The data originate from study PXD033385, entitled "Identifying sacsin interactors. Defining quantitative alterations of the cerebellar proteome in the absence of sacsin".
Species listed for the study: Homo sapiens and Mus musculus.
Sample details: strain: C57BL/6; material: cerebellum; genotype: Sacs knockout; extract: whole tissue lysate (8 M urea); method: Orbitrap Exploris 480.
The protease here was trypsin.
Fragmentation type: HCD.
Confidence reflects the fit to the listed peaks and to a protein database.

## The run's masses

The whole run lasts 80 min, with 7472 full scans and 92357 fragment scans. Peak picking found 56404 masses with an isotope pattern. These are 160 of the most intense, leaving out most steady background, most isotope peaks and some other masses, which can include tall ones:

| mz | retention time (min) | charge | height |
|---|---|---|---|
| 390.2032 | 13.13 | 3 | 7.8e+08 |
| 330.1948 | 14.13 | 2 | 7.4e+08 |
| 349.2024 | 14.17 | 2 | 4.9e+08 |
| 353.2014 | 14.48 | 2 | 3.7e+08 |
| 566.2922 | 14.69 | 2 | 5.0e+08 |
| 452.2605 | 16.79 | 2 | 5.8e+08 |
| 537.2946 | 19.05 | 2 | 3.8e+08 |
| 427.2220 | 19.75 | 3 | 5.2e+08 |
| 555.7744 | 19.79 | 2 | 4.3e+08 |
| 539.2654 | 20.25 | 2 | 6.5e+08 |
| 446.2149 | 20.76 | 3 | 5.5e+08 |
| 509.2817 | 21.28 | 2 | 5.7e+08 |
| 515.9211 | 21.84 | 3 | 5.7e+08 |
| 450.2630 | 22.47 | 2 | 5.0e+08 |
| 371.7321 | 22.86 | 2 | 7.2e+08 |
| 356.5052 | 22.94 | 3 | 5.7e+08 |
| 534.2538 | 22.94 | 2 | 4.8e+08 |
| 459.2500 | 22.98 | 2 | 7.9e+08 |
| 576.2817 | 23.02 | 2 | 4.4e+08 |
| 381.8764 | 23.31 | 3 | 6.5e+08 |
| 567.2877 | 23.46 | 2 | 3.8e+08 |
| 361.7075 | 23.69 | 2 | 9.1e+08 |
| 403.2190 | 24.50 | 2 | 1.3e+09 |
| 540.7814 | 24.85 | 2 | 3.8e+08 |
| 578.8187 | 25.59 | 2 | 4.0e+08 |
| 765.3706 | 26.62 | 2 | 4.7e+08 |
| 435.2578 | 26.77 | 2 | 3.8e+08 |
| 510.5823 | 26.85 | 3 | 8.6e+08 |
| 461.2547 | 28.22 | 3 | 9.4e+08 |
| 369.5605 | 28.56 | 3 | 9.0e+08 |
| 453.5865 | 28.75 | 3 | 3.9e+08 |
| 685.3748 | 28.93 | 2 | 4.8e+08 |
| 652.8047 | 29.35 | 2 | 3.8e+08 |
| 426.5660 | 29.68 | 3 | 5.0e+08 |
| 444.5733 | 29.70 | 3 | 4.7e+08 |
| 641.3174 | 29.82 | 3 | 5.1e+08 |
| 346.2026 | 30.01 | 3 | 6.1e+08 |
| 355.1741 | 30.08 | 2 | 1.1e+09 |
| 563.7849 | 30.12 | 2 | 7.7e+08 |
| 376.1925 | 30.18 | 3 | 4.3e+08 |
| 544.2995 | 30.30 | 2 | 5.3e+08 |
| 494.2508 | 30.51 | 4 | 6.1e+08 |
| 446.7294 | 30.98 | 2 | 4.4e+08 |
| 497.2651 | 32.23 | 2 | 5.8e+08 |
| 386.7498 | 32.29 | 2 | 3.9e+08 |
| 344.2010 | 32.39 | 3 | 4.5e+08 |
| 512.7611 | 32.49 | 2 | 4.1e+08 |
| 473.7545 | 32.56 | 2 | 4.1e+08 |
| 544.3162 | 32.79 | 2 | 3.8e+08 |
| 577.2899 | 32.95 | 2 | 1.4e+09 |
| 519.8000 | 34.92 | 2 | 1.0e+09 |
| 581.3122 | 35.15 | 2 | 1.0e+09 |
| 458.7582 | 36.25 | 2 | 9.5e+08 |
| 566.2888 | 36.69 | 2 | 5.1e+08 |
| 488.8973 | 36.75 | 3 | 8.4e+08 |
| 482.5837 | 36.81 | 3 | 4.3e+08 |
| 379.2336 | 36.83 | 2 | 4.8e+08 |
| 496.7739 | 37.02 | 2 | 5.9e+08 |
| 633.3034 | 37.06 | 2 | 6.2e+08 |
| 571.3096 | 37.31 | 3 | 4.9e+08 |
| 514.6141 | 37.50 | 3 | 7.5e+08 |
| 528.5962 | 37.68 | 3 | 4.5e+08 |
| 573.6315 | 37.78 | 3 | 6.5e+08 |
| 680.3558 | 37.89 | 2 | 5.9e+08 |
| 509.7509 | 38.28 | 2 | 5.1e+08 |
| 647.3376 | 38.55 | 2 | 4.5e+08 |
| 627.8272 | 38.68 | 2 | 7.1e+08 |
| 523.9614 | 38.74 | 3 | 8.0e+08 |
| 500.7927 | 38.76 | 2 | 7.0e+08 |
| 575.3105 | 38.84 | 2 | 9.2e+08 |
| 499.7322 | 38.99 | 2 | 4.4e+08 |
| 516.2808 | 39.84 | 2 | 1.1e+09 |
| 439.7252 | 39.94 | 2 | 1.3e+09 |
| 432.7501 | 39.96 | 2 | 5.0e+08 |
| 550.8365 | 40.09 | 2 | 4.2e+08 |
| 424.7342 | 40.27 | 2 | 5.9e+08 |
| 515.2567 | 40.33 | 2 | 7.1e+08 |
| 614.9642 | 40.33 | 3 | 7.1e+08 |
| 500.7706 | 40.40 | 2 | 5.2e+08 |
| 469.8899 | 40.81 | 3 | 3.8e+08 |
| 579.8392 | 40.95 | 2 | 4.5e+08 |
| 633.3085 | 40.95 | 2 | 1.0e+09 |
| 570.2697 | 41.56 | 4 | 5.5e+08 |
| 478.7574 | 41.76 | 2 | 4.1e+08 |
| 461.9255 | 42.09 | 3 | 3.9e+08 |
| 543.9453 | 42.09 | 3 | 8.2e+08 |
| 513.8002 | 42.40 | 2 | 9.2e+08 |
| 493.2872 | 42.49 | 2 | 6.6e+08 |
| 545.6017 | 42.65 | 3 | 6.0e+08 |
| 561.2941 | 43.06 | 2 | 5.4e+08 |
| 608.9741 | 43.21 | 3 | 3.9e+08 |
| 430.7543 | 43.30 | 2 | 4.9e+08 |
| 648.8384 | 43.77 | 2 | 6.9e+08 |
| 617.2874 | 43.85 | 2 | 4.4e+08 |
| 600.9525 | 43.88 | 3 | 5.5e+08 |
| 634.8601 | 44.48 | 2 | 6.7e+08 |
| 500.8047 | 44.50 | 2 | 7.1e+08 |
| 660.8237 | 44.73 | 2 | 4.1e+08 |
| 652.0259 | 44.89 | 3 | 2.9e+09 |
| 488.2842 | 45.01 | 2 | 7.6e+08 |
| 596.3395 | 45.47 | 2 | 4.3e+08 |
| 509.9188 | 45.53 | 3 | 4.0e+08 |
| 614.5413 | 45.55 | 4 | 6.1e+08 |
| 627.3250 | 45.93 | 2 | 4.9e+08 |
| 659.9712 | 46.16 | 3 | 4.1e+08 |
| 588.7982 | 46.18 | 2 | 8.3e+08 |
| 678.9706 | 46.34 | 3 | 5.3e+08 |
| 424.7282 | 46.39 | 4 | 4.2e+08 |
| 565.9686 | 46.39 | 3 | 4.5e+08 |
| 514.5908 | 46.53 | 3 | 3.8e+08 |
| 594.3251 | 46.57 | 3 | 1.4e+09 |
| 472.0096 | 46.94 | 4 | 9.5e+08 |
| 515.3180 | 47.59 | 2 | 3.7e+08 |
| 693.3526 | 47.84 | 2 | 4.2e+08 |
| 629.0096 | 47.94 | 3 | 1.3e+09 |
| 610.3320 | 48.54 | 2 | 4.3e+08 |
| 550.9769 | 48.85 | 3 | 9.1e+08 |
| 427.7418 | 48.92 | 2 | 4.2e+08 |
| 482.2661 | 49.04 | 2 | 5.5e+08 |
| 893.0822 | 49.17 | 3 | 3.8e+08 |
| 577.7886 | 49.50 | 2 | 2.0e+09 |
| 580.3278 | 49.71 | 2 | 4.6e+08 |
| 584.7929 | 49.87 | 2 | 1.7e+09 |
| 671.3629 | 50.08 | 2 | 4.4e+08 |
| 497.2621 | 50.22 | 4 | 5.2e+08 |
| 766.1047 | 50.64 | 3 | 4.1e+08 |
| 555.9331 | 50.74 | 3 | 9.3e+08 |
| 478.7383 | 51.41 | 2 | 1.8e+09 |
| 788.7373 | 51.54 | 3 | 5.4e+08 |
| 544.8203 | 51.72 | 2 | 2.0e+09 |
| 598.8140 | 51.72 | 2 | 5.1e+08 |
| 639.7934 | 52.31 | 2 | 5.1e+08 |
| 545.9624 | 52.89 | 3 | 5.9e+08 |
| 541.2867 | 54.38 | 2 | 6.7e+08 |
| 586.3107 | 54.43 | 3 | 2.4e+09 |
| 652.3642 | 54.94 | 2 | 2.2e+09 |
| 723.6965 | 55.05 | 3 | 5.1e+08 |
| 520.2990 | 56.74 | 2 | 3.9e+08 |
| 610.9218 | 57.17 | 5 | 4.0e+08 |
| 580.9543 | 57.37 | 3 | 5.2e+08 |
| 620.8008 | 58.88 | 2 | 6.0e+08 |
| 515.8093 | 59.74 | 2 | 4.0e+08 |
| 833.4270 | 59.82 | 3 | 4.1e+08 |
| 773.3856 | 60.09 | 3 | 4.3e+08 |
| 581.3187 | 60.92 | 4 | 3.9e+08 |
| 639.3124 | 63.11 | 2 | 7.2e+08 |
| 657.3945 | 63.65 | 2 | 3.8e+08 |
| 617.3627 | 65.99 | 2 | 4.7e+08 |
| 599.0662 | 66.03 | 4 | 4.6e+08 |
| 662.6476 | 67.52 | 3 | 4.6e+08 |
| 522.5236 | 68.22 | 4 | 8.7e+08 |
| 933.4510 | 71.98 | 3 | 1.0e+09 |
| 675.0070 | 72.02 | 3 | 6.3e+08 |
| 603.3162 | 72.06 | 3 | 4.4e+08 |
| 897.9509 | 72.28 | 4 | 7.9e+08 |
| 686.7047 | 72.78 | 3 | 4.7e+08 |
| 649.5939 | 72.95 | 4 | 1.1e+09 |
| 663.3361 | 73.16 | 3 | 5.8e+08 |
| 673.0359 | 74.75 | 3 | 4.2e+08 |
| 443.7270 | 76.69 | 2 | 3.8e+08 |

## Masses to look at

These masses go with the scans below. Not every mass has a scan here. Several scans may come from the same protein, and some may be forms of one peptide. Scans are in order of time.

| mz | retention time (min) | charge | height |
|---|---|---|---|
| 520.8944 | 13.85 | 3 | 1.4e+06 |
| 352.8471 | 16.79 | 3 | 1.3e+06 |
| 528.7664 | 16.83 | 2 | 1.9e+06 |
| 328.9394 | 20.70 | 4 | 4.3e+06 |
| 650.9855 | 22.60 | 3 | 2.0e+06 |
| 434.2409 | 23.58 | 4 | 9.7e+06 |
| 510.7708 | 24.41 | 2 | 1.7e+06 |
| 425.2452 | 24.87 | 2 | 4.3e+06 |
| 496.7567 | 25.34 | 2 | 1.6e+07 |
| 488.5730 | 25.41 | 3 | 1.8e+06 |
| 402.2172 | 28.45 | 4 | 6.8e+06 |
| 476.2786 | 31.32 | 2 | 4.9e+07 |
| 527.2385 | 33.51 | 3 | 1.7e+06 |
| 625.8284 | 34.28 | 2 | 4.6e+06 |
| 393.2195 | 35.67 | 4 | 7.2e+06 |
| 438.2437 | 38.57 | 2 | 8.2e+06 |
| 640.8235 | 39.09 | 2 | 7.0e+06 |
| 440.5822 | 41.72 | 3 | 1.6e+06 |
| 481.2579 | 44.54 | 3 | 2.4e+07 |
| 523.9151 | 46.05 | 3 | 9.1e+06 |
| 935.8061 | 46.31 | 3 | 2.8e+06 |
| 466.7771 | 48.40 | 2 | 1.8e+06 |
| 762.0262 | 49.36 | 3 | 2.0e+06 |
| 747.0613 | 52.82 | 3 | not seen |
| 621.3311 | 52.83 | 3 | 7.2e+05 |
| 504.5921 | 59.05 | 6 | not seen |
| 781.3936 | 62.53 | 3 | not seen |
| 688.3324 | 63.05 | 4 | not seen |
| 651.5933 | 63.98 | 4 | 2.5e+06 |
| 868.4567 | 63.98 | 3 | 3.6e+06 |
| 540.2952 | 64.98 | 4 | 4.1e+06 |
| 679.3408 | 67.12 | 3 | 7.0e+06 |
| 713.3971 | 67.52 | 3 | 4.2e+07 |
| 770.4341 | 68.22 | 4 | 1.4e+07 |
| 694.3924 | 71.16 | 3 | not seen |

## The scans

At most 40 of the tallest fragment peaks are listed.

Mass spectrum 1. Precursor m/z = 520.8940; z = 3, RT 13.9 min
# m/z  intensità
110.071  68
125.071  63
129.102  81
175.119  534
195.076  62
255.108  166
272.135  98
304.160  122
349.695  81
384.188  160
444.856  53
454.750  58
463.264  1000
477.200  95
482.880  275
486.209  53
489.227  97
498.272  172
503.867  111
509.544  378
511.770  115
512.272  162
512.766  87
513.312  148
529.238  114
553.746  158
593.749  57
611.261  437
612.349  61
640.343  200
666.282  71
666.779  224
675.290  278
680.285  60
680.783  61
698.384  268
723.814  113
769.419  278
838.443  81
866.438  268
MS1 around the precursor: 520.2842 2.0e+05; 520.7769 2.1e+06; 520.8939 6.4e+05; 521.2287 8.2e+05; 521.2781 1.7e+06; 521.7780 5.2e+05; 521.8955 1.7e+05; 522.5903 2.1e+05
Fragment annotation: y1 = 175.119, b2-NH3 = 195.076, y2 = 304.160, y11^3 = 482.880, y7^2 = 489.227, y8^2 = 553.746, y9^2 = 611.261, y10-H2O^2 = 666.282, y10-NH3^2 = 666.779, y10^2 = 675.290, y11^2 = 723.814
Candidates, best first:
#1 NPQDEQERMEER, 99%
Likely co-fragmented peptide: DRAPTVPER/2 at m/z 520.78, with b2 = 272.135, b6 = 640.343, y6 = 698.384, y7 = 769.419, b8 = 866.438

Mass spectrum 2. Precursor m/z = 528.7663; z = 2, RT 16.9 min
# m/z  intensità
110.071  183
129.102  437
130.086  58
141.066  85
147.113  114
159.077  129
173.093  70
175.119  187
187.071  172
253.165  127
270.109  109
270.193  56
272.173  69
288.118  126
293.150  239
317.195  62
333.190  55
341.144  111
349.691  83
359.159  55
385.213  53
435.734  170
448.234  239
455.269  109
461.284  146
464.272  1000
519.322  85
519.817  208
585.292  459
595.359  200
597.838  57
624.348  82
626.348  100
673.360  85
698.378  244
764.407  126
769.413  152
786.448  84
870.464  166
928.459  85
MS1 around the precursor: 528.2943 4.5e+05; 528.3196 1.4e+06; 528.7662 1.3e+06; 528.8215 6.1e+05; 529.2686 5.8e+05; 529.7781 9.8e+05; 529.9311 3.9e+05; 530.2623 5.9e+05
Fragment annotation: imm H = 110.071, a2 = 159.077, TA internal = 173.093, y1 = 175.119, b2 = 187.071, b3-H2O = 270.109, b3 = 288.118, y5^2 = 293.150, y3 = 317.195, b4-H2O = 341.144, y6^2 = 349.691, b4 = 359.159, y7^2 = 385.213, y8^2 = 435.734, y4 = 448.234, y5 = 585.292, y6 = 698.378, y7 = 769.413, y8 = 870.464
Candidates, best first:
#1 GETALHMAAR, 99%

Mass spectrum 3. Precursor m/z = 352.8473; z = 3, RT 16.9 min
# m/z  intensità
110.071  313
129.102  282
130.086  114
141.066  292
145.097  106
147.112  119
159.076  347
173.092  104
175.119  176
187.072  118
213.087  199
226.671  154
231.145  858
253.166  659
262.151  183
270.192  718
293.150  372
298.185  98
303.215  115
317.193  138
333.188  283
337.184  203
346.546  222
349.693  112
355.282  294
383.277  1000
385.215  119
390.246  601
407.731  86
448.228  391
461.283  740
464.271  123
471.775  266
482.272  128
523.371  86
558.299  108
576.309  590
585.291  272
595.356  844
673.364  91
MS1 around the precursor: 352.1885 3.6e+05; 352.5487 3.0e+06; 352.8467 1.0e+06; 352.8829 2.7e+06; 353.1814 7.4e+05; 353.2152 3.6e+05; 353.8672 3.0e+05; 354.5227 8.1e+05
Same neutral mass as scan 2, at another charge and at about the same time. Recurring here: that scan's b2, y1, y3, y4, y5, y5^2, y6^2 and y7^2.
Fragment annotation: imm H = 110.071, a2 = 159.076, y1 = 175.119, b2 = 187.072, y5^2 = 293.150, y3 = 317.193, y6^2 = 349.693, y7^2 = 385.215, y4 = 448.228, y5 = 585.291
Candidates, best first:
#1 GETALHMAAR, 99%
Likely co-fragmented peptide: LRLPDASRK/3 at m/z 352.55, with y1 = 147.112, b2 = 270.192, y2 = 303.215, b3 = 383.277, y3 = 390.246, y4 = 461.283, y5 = 576.309, b5 = 595.356, y6 = 673.364

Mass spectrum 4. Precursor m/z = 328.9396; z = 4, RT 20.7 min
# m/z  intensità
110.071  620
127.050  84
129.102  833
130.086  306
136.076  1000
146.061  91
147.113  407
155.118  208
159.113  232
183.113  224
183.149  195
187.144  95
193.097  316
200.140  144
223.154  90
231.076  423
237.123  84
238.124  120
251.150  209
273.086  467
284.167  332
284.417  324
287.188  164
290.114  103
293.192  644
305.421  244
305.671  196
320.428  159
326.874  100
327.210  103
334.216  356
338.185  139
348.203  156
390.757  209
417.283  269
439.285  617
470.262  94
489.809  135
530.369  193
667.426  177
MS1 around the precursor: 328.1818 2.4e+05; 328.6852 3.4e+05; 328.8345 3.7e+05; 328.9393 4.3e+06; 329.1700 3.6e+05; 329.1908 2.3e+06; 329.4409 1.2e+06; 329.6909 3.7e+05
Fragment annotation: imm H = 110.071, y1-H2O = 129.102, y1-NH3 = 130.086, imm Y = 136.076, y1 = 147.113, AK internal = 200.140, LH-CO internal = 223.154, LH internal = 251.150, y8^3 = 293.192, y9^3 = 326.874, y9^3 isotope = 327.210, y6^2 = 334.216, PLH internal = 348.203, y7^2 = 390.757, y4 = 417.283, y8^2 = 439.285, y9^2 = 489.809, y5 = 530.369, y6 = 667.426
Candidates, best first:
#1 NGYTPLHIAAKK, 99%

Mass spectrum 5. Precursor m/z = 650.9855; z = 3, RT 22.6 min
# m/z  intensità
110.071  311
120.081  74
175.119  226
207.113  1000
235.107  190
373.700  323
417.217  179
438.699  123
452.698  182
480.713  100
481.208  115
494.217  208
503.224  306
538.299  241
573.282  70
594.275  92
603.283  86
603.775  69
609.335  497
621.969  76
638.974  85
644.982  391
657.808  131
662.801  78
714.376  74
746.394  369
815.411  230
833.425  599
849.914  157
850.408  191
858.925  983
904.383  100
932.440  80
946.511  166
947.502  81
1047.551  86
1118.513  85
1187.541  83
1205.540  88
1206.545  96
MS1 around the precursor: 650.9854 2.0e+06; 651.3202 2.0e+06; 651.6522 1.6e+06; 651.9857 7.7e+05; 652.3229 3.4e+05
Fragment annotation: imm H = 110.071, imm F = 120.081, y1 = 175.119, a2 = 207.113, b2 = 235.107, y6^2 = 373.700, y7^2 = 417.217, b8^2 = 452.698, b9-H2O^2 = 494.217, b9^2 = 503.224, y4 = 538.299, b11-H2O^2 = 594.275, b11^2 = 603.283, y5 = 609.335, p-H2O^3 = 644.982, b12-H2O^2 = 662.801, y12^2 = 714.376, y6 = 746.394, y14^2 = 815.411, y7 = 833.425, y15-H2O^2 = 849.914, y15-NH3^2 = 850.408, y15^2 = 858.925, b8 = 904.383, y8 = 946.511, y9 = 1047.551, b10 = 1118.513, b11-H2O = 1187.541, b11 = 1205.540, b11 isotope = 1206.545
Candidates, best first:
#1 SFSSDRSHTLSHASYLR, 99%

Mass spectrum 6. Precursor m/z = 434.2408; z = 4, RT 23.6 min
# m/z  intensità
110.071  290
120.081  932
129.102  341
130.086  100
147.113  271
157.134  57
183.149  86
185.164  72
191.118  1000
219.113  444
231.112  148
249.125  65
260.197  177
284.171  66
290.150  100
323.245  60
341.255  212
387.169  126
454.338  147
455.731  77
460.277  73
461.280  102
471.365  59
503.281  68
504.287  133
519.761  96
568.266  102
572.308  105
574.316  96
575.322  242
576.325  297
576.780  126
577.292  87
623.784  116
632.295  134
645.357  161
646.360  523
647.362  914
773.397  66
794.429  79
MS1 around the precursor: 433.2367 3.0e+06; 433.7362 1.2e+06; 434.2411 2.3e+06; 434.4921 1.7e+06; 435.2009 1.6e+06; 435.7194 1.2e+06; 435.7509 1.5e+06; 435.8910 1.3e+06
Fragment annotation: imm H = 110.071, imm F = 120.081, y1-H2O = 129.102, y1-NH3 = 130.086, y1 = 147.113, y2 = 284.171, b3-H2O = 323.245, b3 = 341.255, b4 = 454.338, y7^2 = 455.731, y9^2 = 519.761, y10-NH3^2 = 568.266, y10^2 = 576.780, y11-NH3^2 = 632.295, y6 = 773.397, b14^2 = 794.429
Candidates, best first:
#1 KLVLQNGAHEVFNHK, 99%

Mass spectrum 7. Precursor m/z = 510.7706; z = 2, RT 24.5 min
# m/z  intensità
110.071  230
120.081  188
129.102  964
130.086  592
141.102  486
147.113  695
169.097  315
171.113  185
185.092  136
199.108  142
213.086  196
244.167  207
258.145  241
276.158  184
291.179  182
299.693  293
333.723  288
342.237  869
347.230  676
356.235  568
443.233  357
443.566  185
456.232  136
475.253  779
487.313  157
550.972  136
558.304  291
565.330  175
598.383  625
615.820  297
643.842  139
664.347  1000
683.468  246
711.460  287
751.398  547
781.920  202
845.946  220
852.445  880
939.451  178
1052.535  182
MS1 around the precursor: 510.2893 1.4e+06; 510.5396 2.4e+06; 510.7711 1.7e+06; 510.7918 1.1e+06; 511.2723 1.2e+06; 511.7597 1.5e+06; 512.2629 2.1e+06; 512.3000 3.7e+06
Fragment annotation: imm F = 120.081, y1-H2O = 129.102, y1-NH3 = 130.086, a2 = 141.102, y1 = 147.113, b2 = 169.097, y9^2 = 475.253, y5 = 565.330, y7 = 751.398, y8 = 852.445
Candidates, best first:
#1 APTGEVATFK, 99%

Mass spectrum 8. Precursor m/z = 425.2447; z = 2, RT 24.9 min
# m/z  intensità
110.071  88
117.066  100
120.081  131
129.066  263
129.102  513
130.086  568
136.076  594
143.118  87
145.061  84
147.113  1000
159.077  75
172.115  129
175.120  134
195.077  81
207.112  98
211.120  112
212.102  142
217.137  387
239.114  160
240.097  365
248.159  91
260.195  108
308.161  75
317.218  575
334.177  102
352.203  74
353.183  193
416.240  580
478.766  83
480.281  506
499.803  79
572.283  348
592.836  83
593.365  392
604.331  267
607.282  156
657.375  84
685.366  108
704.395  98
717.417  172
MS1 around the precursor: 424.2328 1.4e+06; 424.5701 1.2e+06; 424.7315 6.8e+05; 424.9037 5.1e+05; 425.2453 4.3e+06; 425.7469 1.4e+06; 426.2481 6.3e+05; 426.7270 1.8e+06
Fragment annotation: y1-H2O = 129.102, y1-NH3 = 130.086, imm Y = 136.076, y1 = 147.113, b2-H2O = 239.114, b2-NH3 = 240.097, y2 = 260.195, y3 = 317.218, LYG internal = 334.177, b3-NH3 = 353.183, p-H2O^2 = 416.240, y4 = 480.281, b5-H2O = 572.283, y5 = 593.365, b6-H2O = 685.366, y6-NH3 = 704.395
Candidates, best first:
#1 QQLYGIK, 99%

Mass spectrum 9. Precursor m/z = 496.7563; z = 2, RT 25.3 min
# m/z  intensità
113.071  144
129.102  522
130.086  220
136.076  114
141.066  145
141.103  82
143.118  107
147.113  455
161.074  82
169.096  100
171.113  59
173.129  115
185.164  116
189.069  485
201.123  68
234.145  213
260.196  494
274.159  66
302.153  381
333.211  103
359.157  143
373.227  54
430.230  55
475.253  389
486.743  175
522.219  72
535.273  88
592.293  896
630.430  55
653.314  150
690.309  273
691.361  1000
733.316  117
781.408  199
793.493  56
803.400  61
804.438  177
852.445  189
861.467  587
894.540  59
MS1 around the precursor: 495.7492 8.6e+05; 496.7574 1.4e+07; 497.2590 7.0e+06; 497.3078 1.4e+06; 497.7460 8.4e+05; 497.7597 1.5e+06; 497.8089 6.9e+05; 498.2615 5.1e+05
Fragment annotation: y1-H2O = 129.102, y1-NH3 = 130.086, GL-CO internal = 143.118, y1 = 147.113, a2 = 161.074, GL internal = 171.113, b2 = 189.069, y2 = 260.196, a3 = 274.159, b3 = 302.153, LQTS internal = 430.230, y6 = 691.361, b7 = 733.316, y7 = 804.438, y8 = 861.467
Candidates, best first:
#1 MGLQTSDIK, 98%

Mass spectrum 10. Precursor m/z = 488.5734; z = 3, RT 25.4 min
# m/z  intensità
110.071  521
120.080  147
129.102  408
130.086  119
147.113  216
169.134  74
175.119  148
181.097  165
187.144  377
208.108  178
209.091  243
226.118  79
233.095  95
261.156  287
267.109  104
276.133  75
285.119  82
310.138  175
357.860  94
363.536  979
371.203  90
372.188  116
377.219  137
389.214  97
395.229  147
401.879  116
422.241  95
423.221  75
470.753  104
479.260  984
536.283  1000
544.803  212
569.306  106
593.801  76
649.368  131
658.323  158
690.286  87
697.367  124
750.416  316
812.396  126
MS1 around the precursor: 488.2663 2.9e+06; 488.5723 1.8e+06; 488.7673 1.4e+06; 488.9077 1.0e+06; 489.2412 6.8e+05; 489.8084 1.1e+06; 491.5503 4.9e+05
Fragment annotation: imm F = 120.080, y1 = 175.119, y3^2 = 226.118, a2 = 233.095, y8^3 = 363.536, y9^3 = 401.879, y8-NH3^2 = 536.283, y8^2 = 544.803, y9-NH3^2 = 593.801, y10-NH3^2 = 658.323
Candidates, best first:
#1 MEDPVRERFER, 60%
#2 KKEWSTQGEENK, 10%
Another sequence also explains some of the peaks.

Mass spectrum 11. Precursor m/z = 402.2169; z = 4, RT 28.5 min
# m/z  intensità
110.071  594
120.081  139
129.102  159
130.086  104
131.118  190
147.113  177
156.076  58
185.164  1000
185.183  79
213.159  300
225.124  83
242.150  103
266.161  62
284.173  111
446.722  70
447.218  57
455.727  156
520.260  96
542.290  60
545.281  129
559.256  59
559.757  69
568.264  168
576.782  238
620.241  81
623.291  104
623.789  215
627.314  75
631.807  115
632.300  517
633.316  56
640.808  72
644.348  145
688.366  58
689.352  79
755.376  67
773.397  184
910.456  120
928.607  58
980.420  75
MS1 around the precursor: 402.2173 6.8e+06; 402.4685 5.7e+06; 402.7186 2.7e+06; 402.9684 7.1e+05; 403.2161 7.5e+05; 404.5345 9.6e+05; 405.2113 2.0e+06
Relative to scan 6, this peptide measures about 128.10 Da lighter. Shared peaks include that scan's y1, y2, y6, y7^2 and y10^2. Moved by the same mass: scan 6's b3 to 213.159 (b2 here).
Fragment annotation: imm H = 110.071, imm F = 120.081, y1-H2O = 129.102, y1-NH3 = 130.086, y1 = 147.113, a2 = 185.164, b2 = 213.159, LQ internal = 242.150, y2-H2O = 266.161, y2 = 284.173, y7-H2O^2 = 446.722, y7-NH3^2 = 447.218, y7^2 = 455.727, y4 = 545.281, y10-NH3^2 = 568.264, y10^2 = 576.782, y5-NH3 = 627.314, y11-H2O^2 = 631.807, y11-NH3^2 = 632.300, y11^2 = 640.808, y5 = 644.348, y6-H2O = 755.376, y6 = 773.397, y7 = 910.456
Candidates, best first:
#1 LVLQNGAHEVFNHK, 99%

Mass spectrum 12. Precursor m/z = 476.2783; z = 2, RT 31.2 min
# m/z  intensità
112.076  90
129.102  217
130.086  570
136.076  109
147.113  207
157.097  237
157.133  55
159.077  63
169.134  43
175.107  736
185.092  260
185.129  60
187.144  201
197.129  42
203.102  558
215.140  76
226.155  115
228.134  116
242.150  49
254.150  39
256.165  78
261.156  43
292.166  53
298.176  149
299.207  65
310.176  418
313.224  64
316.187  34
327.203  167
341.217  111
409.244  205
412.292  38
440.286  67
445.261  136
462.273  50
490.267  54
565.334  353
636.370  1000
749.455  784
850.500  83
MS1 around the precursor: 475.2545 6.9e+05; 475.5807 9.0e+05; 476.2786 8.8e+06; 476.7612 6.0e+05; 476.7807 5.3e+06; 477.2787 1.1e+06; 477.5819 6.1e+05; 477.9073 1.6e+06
Fragment annotation: y1-H2O = 129.102, y1-NH3 = 130.086, imm Y = 136.076, y1 = 147.113, a2 = 187.144, b2-H2O = 197.129, b2 = 215.140, y2-H2O = 292.166, b3-H2O = 298.176, y2 = 310.176, b3 = 316.187, LNV internal = 327.203, y3 = 409.244, LNVY internal = 490.267, y5 = 636.370, y7 = 850.500
Candidates, best first:
#1 TITLNVYK, 90%

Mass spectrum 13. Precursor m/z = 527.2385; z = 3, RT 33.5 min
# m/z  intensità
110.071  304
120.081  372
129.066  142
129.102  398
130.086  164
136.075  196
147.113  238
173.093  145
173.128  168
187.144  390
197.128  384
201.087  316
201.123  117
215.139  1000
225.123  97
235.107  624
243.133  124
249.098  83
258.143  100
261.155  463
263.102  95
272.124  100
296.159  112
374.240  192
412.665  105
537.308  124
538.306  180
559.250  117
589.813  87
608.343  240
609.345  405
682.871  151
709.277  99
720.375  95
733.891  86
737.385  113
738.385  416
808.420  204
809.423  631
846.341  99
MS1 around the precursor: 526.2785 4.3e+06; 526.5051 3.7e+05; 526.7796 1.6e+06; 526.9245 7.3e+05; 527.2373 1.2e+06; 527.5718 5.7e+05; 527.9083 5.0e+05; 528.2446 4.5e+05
Fragment annotation: imm H = 110.071, imm F = 120.081, y1-H2O = 129.102, y1-NH3 = 130.086, y1 = 147.113, a2 = 235.107, y2-NH3 = 258.143, b2 = 263.102, y10^2 = 559.250, y6 = 709.277, y7 = 846.341
Candidates, best first:
#1 DFTVSALHGDM(+15.99)DQK, 40%

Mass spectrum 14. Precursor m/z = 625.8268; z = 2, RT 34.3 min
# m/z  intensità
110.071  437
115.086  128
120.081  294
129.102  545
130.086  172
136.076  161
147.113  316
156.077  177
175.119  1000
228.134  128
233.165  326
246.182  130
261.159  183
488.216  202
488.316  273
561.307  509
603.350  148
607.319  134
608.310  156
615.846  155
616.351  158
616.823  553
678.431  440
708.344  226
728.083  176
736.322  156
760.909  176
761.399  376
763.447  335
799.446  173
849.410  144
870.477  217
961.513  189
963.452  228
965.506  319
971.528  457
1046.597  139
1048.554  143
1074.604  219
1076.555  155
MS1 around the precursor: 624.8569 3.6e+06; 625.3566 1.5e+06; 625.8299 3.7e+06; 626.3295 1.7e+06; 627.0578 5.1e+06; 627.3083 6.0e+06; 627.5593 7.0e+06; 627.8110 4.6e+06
Fragment annotation: imm F = 120.081, y1 = 175.119, y9^2 = 561.307, p-H2O^2 = 616.823, b6 = 736.322, y6 = 763.447, b7 = 849.410, b8 = 963.452, y8 = 965.506
Candidates, best first:
#1 ERSDTFINLR, 99%

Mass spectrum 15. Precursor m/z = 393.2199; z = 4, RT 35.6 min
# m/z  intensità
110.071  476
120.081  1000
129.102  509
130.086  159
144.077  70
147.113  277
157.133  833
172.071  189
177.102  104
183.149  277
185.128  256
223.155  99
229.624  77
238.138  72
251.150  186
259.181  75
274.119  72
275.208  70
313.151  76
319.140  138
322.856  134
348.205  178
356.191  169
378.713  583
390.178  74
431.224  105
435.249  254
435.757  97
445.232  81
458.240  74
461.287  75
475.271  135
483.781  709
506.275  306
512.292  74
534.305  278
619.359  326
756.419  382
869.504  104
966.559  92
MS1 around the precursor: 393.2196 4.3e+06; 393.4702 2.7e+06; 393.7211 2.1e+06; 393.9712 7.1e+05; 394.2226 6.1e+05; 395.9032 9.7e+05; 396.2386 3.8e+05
Fragment annotation: imm H = 110.071, imm F = 120.081, y1-H2O = 129.102, y1-NH3 = 130.086, NG-CO internal = 144.077, y1 = 147.113, a2 = 157.133, NG internal = 172.071, b2 = 185.128, LH-CO internal = 223.155, LH internal = 251.150, y2 = 275.208, NGF internal = 319.140, y8^3 = 322.856, PLH internal = 348.205, b4 = 356.191, y6^2 = 378.713, PLHI internal = 461.287, y8-NH3^2 = 475.271, y8^2 = 483.781, y4 = 506.275, y9^2 = 534.305, y5 = 619.359, y6 = 756.419, y7 = 869.504, y8 = 966.559
Candidates, best first:
#1 ALNGFTPLHIAC(+57.02)KK, 99%

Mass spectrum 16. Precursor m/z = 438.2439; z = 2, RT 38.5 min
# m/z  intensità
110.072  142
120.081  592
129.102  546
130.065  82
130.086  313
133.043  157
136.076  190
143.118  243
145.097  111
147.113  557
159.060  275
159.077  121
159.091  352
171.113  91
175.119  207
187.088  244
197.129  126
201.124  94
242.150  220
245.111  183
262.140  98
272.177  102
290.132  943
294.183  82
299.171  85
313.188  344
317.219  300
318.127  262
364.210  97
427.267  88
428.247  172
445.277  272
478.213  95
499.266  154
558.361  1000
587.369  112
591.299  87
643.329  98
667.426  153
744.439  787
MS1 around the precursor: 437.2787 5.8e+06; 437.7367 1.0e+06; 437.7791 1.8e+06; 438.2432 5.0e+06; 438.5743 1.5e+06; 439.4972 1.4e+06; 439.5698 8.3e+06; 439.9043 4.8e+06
Fragment annotation: y1-H2O = 129.102, y1-NH3 = 130.086, AV-CO internal = 143.118, y1 = 147.113, imm W = 159.091, AV internal = 171.113, IQ internal = 242.150, a2 = 290.132, QAV internal = 299.171, IQA internal = 313.188, y3 = 317.219, b2 = 318.127, y6-NH3^2 = 364.210, y4-H2O = 427.267, y4-NH3 = 428.247, y4 = 445.277, WIQA internal = 499.266, y5 = 558.361, y6 = 744.439
Candidates, best first:
#1 MWIQAVK, 99%

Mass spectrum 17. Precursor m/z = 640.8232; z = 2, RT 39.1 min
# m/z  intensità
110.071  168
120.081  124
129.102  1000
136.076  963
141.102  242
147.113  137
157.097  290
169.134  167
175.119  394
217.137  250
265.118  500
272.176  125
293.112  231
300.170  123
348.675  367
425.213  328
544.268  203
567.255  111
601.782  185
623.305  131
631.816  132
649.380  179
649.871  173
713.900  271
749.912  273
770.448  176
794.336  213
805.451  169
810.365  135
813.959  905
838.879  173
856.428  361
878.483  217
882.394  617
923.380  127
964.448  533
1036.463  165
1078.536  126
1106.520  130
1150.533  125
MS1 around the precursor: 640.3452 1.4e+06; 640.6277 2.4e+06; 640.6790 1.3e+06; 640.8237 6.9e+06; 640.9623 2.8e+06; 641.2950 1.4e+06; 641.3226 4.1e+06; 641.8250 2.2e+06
Fragment annotation: imm Y = 136.076, y1 = 175.119, a2 = 272.176, b2 = 300.170, y5^2 = 348.675, y3 = 425.213, p-H2O^2 = 631.816, y6-NH3 = 794.336, b7 = 856.428, y8-NH3 = 964.448, a9 = 1078.536, b9 = 1106.520, y9-NH3 = 1150.533
Candidates, best first:
#1 LWGIDRDSYR, 90%

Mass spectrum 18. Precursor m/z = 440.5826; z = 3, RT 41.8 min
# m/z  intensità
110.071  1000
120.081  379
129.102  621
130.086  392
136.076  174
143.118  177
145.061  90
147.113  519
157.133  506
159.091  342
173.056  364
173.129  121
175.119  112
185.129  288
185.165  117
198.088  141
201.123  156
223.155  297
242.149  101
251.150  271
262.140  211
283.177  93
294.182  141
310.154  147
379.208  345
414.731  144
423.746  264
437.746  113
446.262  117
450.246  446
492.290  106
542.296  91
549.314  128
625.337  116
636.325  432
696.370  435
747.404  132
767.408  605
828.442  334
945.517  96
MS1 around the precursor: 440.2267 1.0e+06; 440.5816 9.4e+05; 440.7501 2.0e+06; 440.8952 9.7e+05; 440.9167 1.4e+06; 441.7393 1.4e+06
Fragment annotation: imm H = 110.071, y1-H2O = 129.102, y1-NH3 = 130.086, y1 = 147.113, a2 = 223.155, LAG internal = 242.149, b2 = 251.150, y2 = 262.140, b4 = 379.208, y8^2 = 414.731, b9^2 = 437.746, y4 = 446.262, b5 = 492.290, b6 = 549.314, y8 = 828.442, b10 = 945.517
Candidates, best first:
#1 HLAGLGLT(-18.01)EAIDK, 65%
#2 HLAGLGLTE(-18.01)AIDK, 20%
Localization is not certain.

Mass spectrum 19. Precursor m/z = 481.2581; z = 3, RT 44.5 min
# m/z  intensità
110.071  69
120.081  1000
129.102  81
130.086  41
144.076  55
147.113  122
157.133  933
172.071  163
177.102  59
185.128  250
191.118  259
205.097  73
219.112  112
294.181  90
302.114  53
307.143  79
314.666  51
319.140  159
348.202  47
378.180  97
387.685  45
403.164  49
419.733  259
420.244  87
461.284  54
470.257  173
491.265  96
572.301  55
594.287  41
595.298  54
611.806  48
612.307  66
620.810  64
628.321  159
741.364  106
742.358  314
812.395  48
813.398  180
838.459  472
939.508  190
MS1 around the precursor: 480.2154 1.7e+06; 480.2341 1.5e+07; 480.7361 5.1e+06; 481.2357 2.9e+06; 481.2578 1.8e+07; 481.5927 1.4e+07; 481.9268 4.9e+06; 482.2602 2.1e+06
Relative to scan 15, the neutral mass is about 128.10 Da lighter. Shared peaks include scan 15's b2 and y1. Moved by the same mass, divided by the ion's charge: that scan's y4 to 378.180 (y3 here), y5 to 491.265 (y4 here), y6 to 628.321 (y5 here), y6^2 to 314.666 (y5^2 here), y8 to 838.459 (y7 here).
Fragment annotation: imm H = 110.071, imm F = 120.081, y1-H2O = 129.102, y1-NH3 = 130.086, NG-CO internal = 144.076, y1 = 147.113, a2 = 157.133, NG internal = 172.071, GF-CO internal = 177.102, b2 = 185.128, GF internal = 205.097, y2 = 307.143, y5^2 = 314.666, NGF internal = 319.140, PLH internal = 348.202, y3 = 378.180, y7^2 = 419.733, PLHI internal = 461.284, y8^2 = 470.257, y4 = 491.265, y10^2 = 572.301, y11-NH3^2 = 620.810, y5 = 628.321, y7 = 838.459, y8 = 939.508
Candidates, best first:
#1 ALNGFTPLHIAC(+57.02)K, 99%

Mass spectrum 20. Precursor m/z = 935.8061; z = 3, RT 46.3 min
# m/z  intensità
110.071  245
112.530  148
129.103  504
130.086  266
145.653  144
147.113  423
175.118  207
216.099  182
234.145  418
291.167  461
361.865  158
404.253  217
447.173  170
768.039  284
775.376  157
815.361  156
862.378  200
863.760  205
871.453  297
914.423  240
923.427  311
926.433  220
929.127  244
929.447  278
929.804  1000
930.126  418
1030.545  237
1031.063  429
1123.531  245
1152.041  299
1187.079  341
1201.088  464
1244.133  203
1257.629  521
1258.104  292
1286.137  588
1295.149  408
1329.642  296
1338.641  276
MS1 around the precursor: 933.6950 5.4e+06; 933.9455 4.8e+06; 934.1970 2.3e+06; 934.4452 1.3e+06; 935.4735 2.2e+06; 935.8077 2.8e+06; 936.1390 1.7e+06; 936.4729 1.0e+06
Fragment annotation: imm H = 110.071, y1-H2O = 129.103, y1-NH3 = 130.086, y1 = 147.113, b2 = 216.099, y2 = 234.145, y3 = 291.167, y4 = 404.253, b15-NH3^2 = 862.378, b16-H2O^2 = 926.433, p-NH3^3 = 929.804, y18^2 = 1030.545, b21^2 = 1201.088, b22^2 = 1257.629, b23^2 = 1286.137, y23^2 = 1295.149, b24^2 = 1329.642
Candidates, best first:
#1 SQGEEVDFARAERQHELYVGVLGSK isolated at M+1, 85%

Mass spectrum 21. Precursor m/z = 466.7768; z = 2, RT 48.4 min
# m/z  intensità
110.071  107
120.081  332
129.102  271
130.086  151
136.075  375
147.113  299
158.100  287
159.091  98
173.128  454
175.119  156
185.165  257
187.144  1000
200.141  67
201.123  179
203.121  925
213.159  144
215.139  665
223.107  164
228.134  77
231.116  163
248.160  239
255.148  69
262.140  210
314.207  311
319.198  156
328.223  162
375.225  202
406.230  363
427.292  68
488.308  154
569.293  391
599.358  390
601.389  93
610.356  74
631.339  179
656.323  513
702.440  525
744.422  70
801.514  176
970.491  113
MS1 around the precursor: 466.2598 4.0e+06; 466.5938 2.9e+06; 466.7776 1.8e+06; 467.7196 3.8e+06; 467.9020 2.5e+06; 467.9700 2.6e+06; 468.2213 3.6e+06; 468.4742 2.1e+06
Fragment annotation: y1-H2O = 129.102, y1-NH3 = 130.086, y1 = 147.113, a2 = 203.121, b2 = 231.116, y2 = 262.140, VTL internal = 314.207, TLL internal = 328.223, y3 = 375.225, VTLL internal = 427.292, y4 = 488.308, y5 = 601.389, y6 = 702.440, y7 = 801.514
Candidates, best first:
#1 MVTLLLDK, 99%

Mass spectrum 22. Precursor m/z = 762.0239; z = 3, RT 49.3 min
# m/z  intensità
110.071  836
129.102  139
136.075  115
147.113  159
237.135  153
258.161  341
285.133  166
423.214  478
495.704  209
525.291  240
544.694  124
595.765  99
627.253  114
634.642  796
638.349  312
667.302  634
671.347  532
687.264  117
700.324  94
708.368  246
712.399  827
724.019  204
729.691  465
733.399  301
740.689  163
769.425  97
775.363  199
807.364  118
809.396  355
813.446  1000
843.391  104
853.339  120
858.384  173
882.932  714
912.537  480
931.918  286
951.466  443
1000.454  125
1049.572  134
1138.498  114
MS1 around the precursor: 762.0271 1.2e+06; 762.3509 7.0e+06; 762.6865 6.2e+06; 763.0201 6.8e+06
Fragment annotation: imm H = 110.071, y1-H2O = 129.102, y1 = 147.113, b6 = 671.347, p-CH4SO^3 = 740.689, y13-CH4SO^2 = 775.363, y13^2 = 807.364
Candidates, best first:
#1 ALSQRDPPHNNFFFFDGM(+15.99)K, 60%

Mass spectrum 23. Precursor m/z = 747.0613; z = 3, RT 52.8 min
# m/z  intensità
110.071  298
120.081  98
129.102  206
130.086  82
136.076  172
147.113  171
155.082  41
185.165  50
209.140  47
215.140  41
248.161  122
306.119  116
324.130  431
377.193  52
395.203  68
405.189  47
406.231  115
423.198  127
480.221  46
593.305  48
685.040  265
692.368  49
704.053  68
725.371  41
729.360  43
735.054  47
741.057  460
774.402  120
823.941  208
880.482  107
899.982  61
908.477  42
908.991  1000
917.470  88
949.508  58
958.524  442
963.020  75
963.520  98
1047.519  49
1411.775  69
Fragment annotation: imm H = 110.071, y1-H2O = 129.102, y1-NH3 = 130.086, y1 = 147.113, y2 = 248.161, b3-H2O = 306.119, b3 = 324.130, a4 = 395.203, b4-H2O = 405.189, y4 = 406.231, b4 = 423.198, b5 = 480.221, b6 = 593.305, y20^3 = 685.040, b7 = 692.368, p-H2O^3 = 741.057, y15^2 = 774.402, y16^2 = 823.941, y17^2 = 880.482, y18-H2O^2 = 899.982, b18-H2O^2 = 908.477, y18^2 = 908.991, b18^2 = 917.470, y19-H2O^2 = 949.508, y19^2 = 958.524, y11-NH3 = 1047.519
Candidates, best first:
#1 EGHVGLVQELLGRGSSVDSATK, 90%

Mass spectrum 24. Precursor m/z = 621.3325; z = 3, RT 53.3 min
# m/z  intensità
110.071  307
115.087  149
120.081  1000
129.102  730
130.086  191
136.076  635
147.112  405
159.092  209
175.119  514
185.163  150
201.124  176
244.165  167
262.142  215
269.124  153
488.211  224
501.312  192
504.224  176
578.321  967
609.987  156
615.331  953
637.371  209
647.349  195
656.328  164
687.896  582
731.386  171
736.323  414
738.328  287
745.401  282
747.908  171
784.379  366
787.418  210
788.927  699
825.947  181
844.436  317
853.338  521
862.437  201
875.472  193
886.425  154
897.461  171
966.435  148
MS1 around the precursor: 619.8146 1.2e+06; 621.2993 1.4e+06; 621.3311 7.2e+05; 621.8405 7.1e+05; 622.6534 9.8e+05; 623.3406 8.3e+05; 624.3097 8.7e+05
Fragment annotation: imm F = 120.081, y1 = 175.119, b2-NH3 = 269.124, b4 = 488.211, y4 = 501.312, y14^3 = 578.321, p-H2O^3 = 615.331, y10^2 = 637.371, y11^2 = 687.896, b6 = 736.323, y12^2 = 745.401, b13^2 = 787.418, y13^2 = 788.927, b14^2 = 844.436
Candidates, best first:
#1 ERSDTFINLREVLNR, 99%

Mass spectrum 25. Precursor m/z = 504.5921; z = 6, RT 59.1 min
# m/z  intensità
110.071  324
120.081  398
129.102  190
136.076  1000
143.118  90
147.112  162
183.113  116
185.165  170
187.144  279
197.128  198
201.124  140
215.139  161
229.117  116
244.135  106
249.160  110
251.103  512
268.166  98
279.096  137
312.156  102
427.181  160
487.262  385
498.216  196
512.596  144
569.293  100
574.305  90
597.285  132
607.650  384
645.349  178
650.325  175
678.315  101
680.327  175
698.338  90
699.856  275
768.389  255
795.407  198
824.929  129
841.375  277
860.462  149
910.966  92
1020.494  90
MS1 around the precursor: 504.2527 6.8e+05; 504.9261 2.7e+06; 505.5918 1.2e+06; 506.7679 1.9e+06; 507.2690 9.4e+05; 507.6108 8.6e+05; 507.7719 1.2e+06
Fragment annotation: imm H = 110.071, y1-H2O = 129.102, imm Y = 136.076, y1 = 147.112, VT-H2O internal = 183.113, TL-CO internal = 187.144, PV internal = 197.128, VT internal = 201.124, TL internal = 215.139, LD internal = 229.117, DY-CO internal = 251.103, b3 = 268.166, DY internal = 279.096, PVD internal = 312.156, PVDD internal = 427.181, b5 = 498.216, y13^3 = 512.596, a6 = 569.293, b6 = 597.285, y16^3 = 607.650, y17^3 = 645.349, y11^2 = 650.325, b7-H2O = 680.327, b7 = 698.338, y12^2 = 699.856, y13^2 = 768.389, y14^2 = 824.929, y7 = 860.462, y16^2 = 910.966, y8 = 1020.494
Candidates, best first:
#1 APVDDVTLDYLTALHVAAHC(+57.02)GHYRVTK, 99%

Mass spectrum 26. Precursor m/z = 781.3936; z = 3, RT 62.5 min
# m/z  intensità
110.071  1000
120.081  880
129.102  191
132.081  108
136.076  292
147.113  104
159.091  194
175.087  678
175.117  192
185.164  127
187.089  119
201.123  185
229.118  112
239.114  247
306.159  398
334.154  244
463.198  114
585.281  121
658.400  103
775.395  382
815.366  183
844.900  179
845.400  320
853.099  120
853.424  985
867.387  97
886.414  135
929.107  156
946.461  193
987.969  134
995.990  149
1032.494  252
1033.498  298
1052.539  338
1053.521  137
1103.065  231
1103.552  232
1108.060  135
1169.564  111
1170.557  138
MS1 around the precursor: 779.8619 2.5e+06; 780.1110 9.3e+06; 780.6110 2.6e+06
Fragment annotation: imm H = 110.071, imm Y = 136.076, imm W = 159.091, y1 = 175.117, b2 = 239.114, p-H2O^3 = 775.395, y13-NH3^2 = 844.900, y13-NH3^2 isotope = 845.400, y13^2 = 853.424, y15^2 = 946.461, y16^2 = 995.990, y17^2 = 1052.539, y18^2 = 1103.065
Candidates, best first:
#1 HTLVADPYEEAWNQMLLRR, 90%

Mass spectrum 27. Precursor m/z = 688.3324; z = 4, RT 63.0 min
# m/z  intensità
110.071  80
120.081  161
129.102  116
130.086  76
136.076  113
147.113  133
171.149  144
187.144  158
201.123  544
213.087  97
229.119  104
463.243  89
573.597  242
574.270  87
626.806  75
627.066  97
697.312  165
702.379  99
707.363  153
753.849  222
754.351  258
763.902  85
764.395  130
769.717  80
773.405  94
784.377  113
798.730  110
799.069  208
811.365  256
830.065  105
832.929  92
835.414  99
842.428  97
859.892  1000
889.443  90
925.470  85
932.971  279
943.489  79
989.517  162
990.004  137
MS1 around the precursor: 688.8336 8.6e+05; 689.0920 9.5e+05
Fragment annotation: imm F = 120.081, imm Y = 136.076, y14^3 = 573.597, y11^2 = 697.312, b6 = 702.379, y12^2 = 753.849, y12^2 isotope = 754.351, y13^2 = 811.365, b8-H2O = 842.428, y14^2 = 859.892, b9-H2O = 943.489
Candidates, best first:
#1 IPQISYASTAPDLSDNSRYDFFSR, 90%

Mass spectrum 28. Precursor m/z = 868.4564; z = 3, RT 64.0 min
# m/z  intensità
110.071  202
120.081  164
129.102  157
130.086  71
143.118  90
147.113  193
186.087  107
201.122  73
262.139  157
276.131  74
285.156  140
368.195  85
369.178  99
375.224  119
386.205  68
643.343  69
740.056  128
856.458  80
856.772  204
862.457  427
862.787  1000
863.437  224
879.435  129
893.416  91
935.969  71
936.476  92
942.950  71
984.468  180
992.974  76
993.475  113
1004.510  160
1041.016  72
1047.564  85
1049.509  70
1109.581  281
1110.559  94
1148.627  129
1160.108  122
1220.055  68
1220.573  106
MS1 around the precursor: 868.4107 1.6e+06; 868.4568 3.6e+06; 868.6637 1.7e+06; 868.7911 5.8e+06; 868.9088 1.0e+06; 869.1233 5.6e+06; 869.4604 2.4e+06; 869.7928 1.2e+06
Against scan 21, this peptide measures about 1670.81 Da heavier. The peaks in common include scan 21's y1, y2 and y3.
Fragment annotation: imm H = 110.071, y1-H2O = 129.102, y1-NH3 = 130.086, y1 = 147.113, b2 = 186.087, VT internal = 201.122, y2 = 262.139, b3 = 285.156, b4-H2O = 368.195, b4-NH3 = 369.178, y3 = 375.224, b4 = 386.205, y11^2 = 643.343, p-H2O^3 = 862.457, p-NH3^3 = 862.787, y16^2 = 879.435, b17-NH3^2 = 893.416, y17^2 = 935.969, y17^2 isotope = 936.476, b18-NH3^2 = 942.950, b19-H2O^2 = 992.974, b19-NH3^2 = 993.475, y18^2 = 1004.510, y9 = 1047.564, b20-H2O^2 = 1049.509, y20^2 = 1109.581, y10 = 1148.627, y21^2 = 1160.108
Candidates, best first:
#1 QGVTPLHLASQEGHTDMVTLLLDK, 99%

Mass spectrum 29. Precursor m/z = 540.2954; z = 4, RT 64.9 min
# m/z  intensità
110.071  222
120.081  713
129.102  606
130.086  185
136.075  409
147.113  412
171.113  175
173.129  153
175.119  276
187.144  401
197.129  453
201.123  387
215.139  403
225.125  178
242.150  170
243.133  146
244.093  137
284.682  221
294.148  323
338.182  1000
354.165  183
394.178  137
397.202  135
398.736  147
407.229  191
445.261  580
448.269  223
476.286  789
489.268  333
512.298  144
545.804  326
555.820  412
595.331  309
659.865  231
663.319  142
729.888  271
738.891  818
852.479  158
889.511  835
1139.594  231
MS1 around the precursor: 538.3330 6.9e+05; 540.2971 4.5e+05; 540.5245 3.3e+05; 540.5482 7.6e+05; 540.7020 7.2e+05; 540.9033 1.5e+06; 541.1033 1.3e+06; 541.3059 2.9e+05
Fragment annotation: y1-H2O = 129.102, y1-NH3 = 130.086, imm Y = 136.075, y1 = 147.113, a2 = 215.139, b2-H2O = 225.125, b2 = 243.133, b3-H2O = 354.165, y3 = 407.229, y8^2 = 445.261, y8 = 889.511
Candidates, best first:
#1 ELELQEAELTLPSLGKPYK, 60%

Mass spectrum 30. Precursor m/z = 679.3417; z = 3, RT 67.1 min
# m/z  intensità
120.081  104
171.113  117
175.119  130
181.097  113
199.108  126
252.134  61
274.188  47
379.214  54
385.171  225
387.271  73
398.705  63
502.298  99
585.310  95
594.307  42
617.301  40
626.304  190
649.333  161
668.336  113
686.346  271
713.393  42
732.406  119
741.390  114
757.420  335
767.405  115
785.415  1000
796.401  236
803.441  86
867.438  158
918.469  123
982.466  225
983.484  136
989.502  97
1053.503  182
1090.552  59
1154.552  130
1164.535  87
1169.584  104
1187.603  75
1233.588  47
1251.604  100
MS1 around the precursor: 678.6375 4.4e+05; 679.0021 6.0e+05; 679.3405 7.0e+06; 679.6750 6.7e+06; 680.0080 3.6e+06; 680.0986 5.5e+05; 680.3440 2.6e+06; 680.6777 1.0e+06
Fragment annotation: imm F = 120.081, PT-CO internal = 171.113, y1 = 175.119, PT-H2O internal = 181.097, PT internal = 199.108, y2 = 274.188, PTAD internal = 385.171, y3 = 387.271, y6^2 = 398.705, y4 = 502.298, y11-CH4SO^2 = 594.307, y11-H2O^2 = 617.301, y11^2 = 626.304, y5 = 649.333, b6-H2O = 668.336, b6 = 686.346, y6-CH4SO = 732.406, a7 = 757.420, b7-H2O = 767.405, b7 = 785.415, y6 = 796.401, y7-CH4SO = 803.441, y7 = 867.438, y8-CH4SO = 918.469, y8 = 982.466, y9-CH4SO = 989.502, y9 = 1053.503, y10-CH4SO = 1090.552, y10 = 1154.552, b11 = 1169.584, y11-CH4SO = 1187.603, y11-H2O = 1233.588, y11 = 1251.604
Candidates, best first:
#1 EGRIETVPTADAFM(+15.99)DLVR, 99%

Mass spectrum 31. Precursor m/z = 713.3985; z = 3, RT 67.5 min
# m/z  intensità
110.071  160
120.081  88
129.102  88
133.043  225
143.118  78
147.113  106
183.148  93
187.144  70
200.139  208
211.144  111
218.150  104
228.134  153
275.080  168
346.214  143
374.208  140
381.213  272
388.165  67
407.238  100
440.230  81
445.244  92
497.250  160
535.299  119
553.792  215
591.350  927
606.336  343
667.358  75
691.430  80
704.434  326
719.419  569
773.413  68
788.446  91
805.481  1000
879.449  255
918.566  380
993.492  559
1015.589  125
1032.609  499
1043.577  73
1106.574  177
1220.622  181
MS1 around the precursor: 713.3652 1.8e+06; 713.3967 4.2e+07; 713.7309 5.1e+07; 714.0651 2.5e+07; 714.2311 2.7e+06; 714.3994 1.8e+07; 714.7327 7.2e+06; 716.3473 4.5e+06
Fragment annotation: imm H = 110.071, y1-H2O = 129.102, imm C(cam) = 133.043, a2 = 143.118, y1 = 147.113, LP-CO internal = 183.148, y2-H2O = 200.139, LP internal = 211.144, y2 = 218.150, NL internal = 228.134, C(+57.02)N internal = 275.080, PIY internal = 374.208, y3 = 381.213, IC(+57.02)N internal = 388.165, b4 = 407.238, b8^2 = 440.230, PIYA internal = 445.244, b9^2 = 497.250, b5 = 535.299, b10^2 = 553.792, y5 = 591.350, b6 = 606.336, b12^2 = 667.358, y6 = 704.434, b7 = 719.419, y7 = 805.481, b8 = 879.449, y8 = 918.566, b9 = 993.492, y9-NH3 = 1015.589, y9 = 1032.609, b10 = 1106.574, b11 = 1220.622
Candidates, best first:
#1 GLVHQAIC(+57.02)NLNITLPIYAK, 99%

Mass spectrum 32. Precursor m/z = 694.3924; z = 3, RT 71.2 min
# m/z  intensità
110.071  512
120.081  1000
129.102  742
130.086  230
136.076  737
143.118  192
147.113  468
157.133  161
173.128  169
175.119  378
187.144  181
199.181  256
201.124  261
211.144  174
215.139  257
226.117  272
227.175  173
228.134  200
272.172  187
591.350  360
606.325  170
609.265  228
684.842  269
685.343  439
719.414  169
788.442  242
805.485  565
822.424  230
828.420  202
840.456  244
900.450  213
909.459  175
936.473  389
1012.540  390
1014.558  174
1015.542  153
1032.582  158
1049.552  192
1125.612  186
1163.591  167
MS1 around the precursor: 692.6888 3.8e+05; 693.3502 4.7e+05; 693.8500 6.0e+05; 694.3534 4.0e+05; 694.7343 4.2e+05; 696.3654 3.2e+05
Compared with scan 31, the neutral mass is about 57.02 Da lighter. Shared peaks include that scan's b6, b7, y1, y5 and y7. Shifted by that mass: scan 31's b8 to 822.424, b9 to 936.473, b10 to 1049.552, b11 to 1163.591.
Fragment annotation: imm H = 110.071, y1-H2O = 129.102, y1-NH3 = 130.086, imm Y = 136.076, a2 = 143.118, y1 = 147.113, IT-CO internal = 187.144, y2-NH3 = 201.124, LP internal = 211.144, IT internal = 215.139, NL internal = 228.134, y5 = 591.350, b6 = 606.325, b7 = 719.414, y7-NH3 = 788.442, y7 = 805.485, b8 = 822.424, b9 = 936.473, b10 = 1049.552, b11 = 1163.591
Candidates, best first:
#1 GLVHQAICNLNITLPIYAK, 99%

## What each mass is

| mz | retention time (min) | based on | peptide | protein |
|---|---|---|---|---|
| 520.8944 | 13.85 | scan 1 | NPQDEQERMEER | a variant or close relative of Ank2 |
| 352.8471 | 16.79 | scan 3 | GETALHMAAR | Ank2 (or a close relative) |
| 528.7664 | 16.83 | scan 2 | GETALHMAAR | Ank2 (or a close relative) |
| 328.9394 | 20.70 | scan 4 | NGYTPLHIAAKK | Ank2 (or a close relative) |
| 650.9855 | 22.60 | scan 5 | SFSSDRSHTLSHASYLR | Ank2 |
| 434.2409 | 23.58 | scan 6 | KLVLQNGAHEVFNHK | Cryz |
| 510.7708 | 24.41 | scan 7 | APTGEVATFK | Dip2a |
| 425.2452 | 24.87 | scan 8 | QQLYGIK | Slc25a51 (or a close relative) |
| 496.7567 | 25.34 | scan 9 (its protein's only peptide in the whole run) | MGLQTSDIK | Cog2 (rests on one peptide) |
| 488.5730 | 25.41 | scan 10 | MEDPVRERFER (uncertain) | Ank2, if the peptide is right |
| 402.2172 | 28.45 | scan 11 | LVLQNGAHEVFNHK | Cryz |
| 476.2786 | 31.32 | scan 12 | TITLNVYK | a variant or close relative of Capn2 |
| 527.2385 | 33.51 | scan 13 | DFTVSALHGDM(+15.99)DQK (only a guess) | Eif4a2, if the peptide is right |
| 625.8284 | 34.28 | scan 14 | ERSDTFINLR | Capn2 |
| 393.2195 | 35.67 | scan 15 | ALNGFTPLHIAC(+57.02)KK | Ank2 (or a close relative) |
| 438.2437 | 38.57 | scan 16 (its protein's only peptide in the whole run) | MWIQAVK | TJP2 (or a close relative) (rests on one peptide) |
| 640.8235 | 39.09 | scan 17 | LWGIDRDSYR | Prkar1b (or a close relative) |
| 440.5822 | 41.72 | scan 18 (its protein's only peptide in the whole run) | HLAGLGLT(-18.01)EAIDK (site uncertain) | Serpinh1 (rests on one peptide) |
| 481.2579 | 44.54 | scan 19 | ALNGFTPLHIAC(+57.02)K | Ank2 (or a close relative) |
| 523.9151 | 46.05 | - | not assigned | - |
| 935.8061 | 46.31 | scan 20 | SQGEEVDFARAERQHELYVGVLGSK isolated at M+1 | Ddah1 |
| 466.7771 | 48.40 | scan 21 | MVTLLLDK | Ank2 |
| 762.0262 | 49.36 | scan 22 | ALSQRDPPHNNFFFFDGM(+15.99)K (uncertain) | Sae1, if the peptide is right |
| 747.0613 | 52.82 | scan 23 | EGHVGLVQELLGRGSSVDSATK | Ank2 |
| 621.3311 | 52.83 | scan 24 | ERSDTFINLREVLNR | Capn2 |
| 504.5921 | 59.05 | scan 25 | APVDDVTLDYLTALHVAAHC(+57.02)GHYRVTK | Ank2 |
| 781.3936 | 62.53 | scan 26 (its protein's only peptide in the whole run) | HTLVADPYEEAWNQMLLRR | Slc9a1 (rests on one peptide) |
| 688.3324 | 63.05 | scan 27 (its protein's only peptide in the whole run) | IPQISYASTAPDLSDNSRYDFFSR | Grm4 (rests on one peptide) |
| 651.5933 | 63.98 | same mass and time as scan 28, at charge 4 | QGVTPLHLASQEGHTDMVTLLLDK | Ank2 |
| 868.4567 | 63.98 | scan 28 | QGVTPLHLASQEGHTDMVTLLLDK | Ank2 |
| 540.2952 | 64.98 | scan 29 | ELELQEAELTLPSLGKPYK (uncertain) | Slc1a6, if the peptide is right |
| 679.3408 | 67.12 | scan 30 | EGRIETVPTADAFM(+15.99)DLVR | Slc1a6 |
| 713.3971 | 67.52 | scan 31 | GLVHQAIC(+57.02)NLNITLPIYAK | Ank2 |
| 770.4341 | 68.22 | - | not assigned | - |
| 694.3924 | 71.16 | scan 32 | GLVHQAICNLNITLPIYAK | Ank2 |

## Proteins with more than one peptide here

- Scans 1, 2, 3, 4, 5, 15, 19, 21, 23, 25, 28, 31 and 32: 11 peptides of Ankyrin-2 (Ank2, Q8C8R3) or of its close relatives. Scan 10 may belong here too.
- Scans 6 and 11: 2 peptides of Quinone oxidoreductase (Cryz, P47199). These scans cover residues 187-201 of its 331 residues.
- Scans 12, 14 and 24: 3 peptides of Calpain-2 catalytic subunit (Capn2, O08529) or of its close relatives.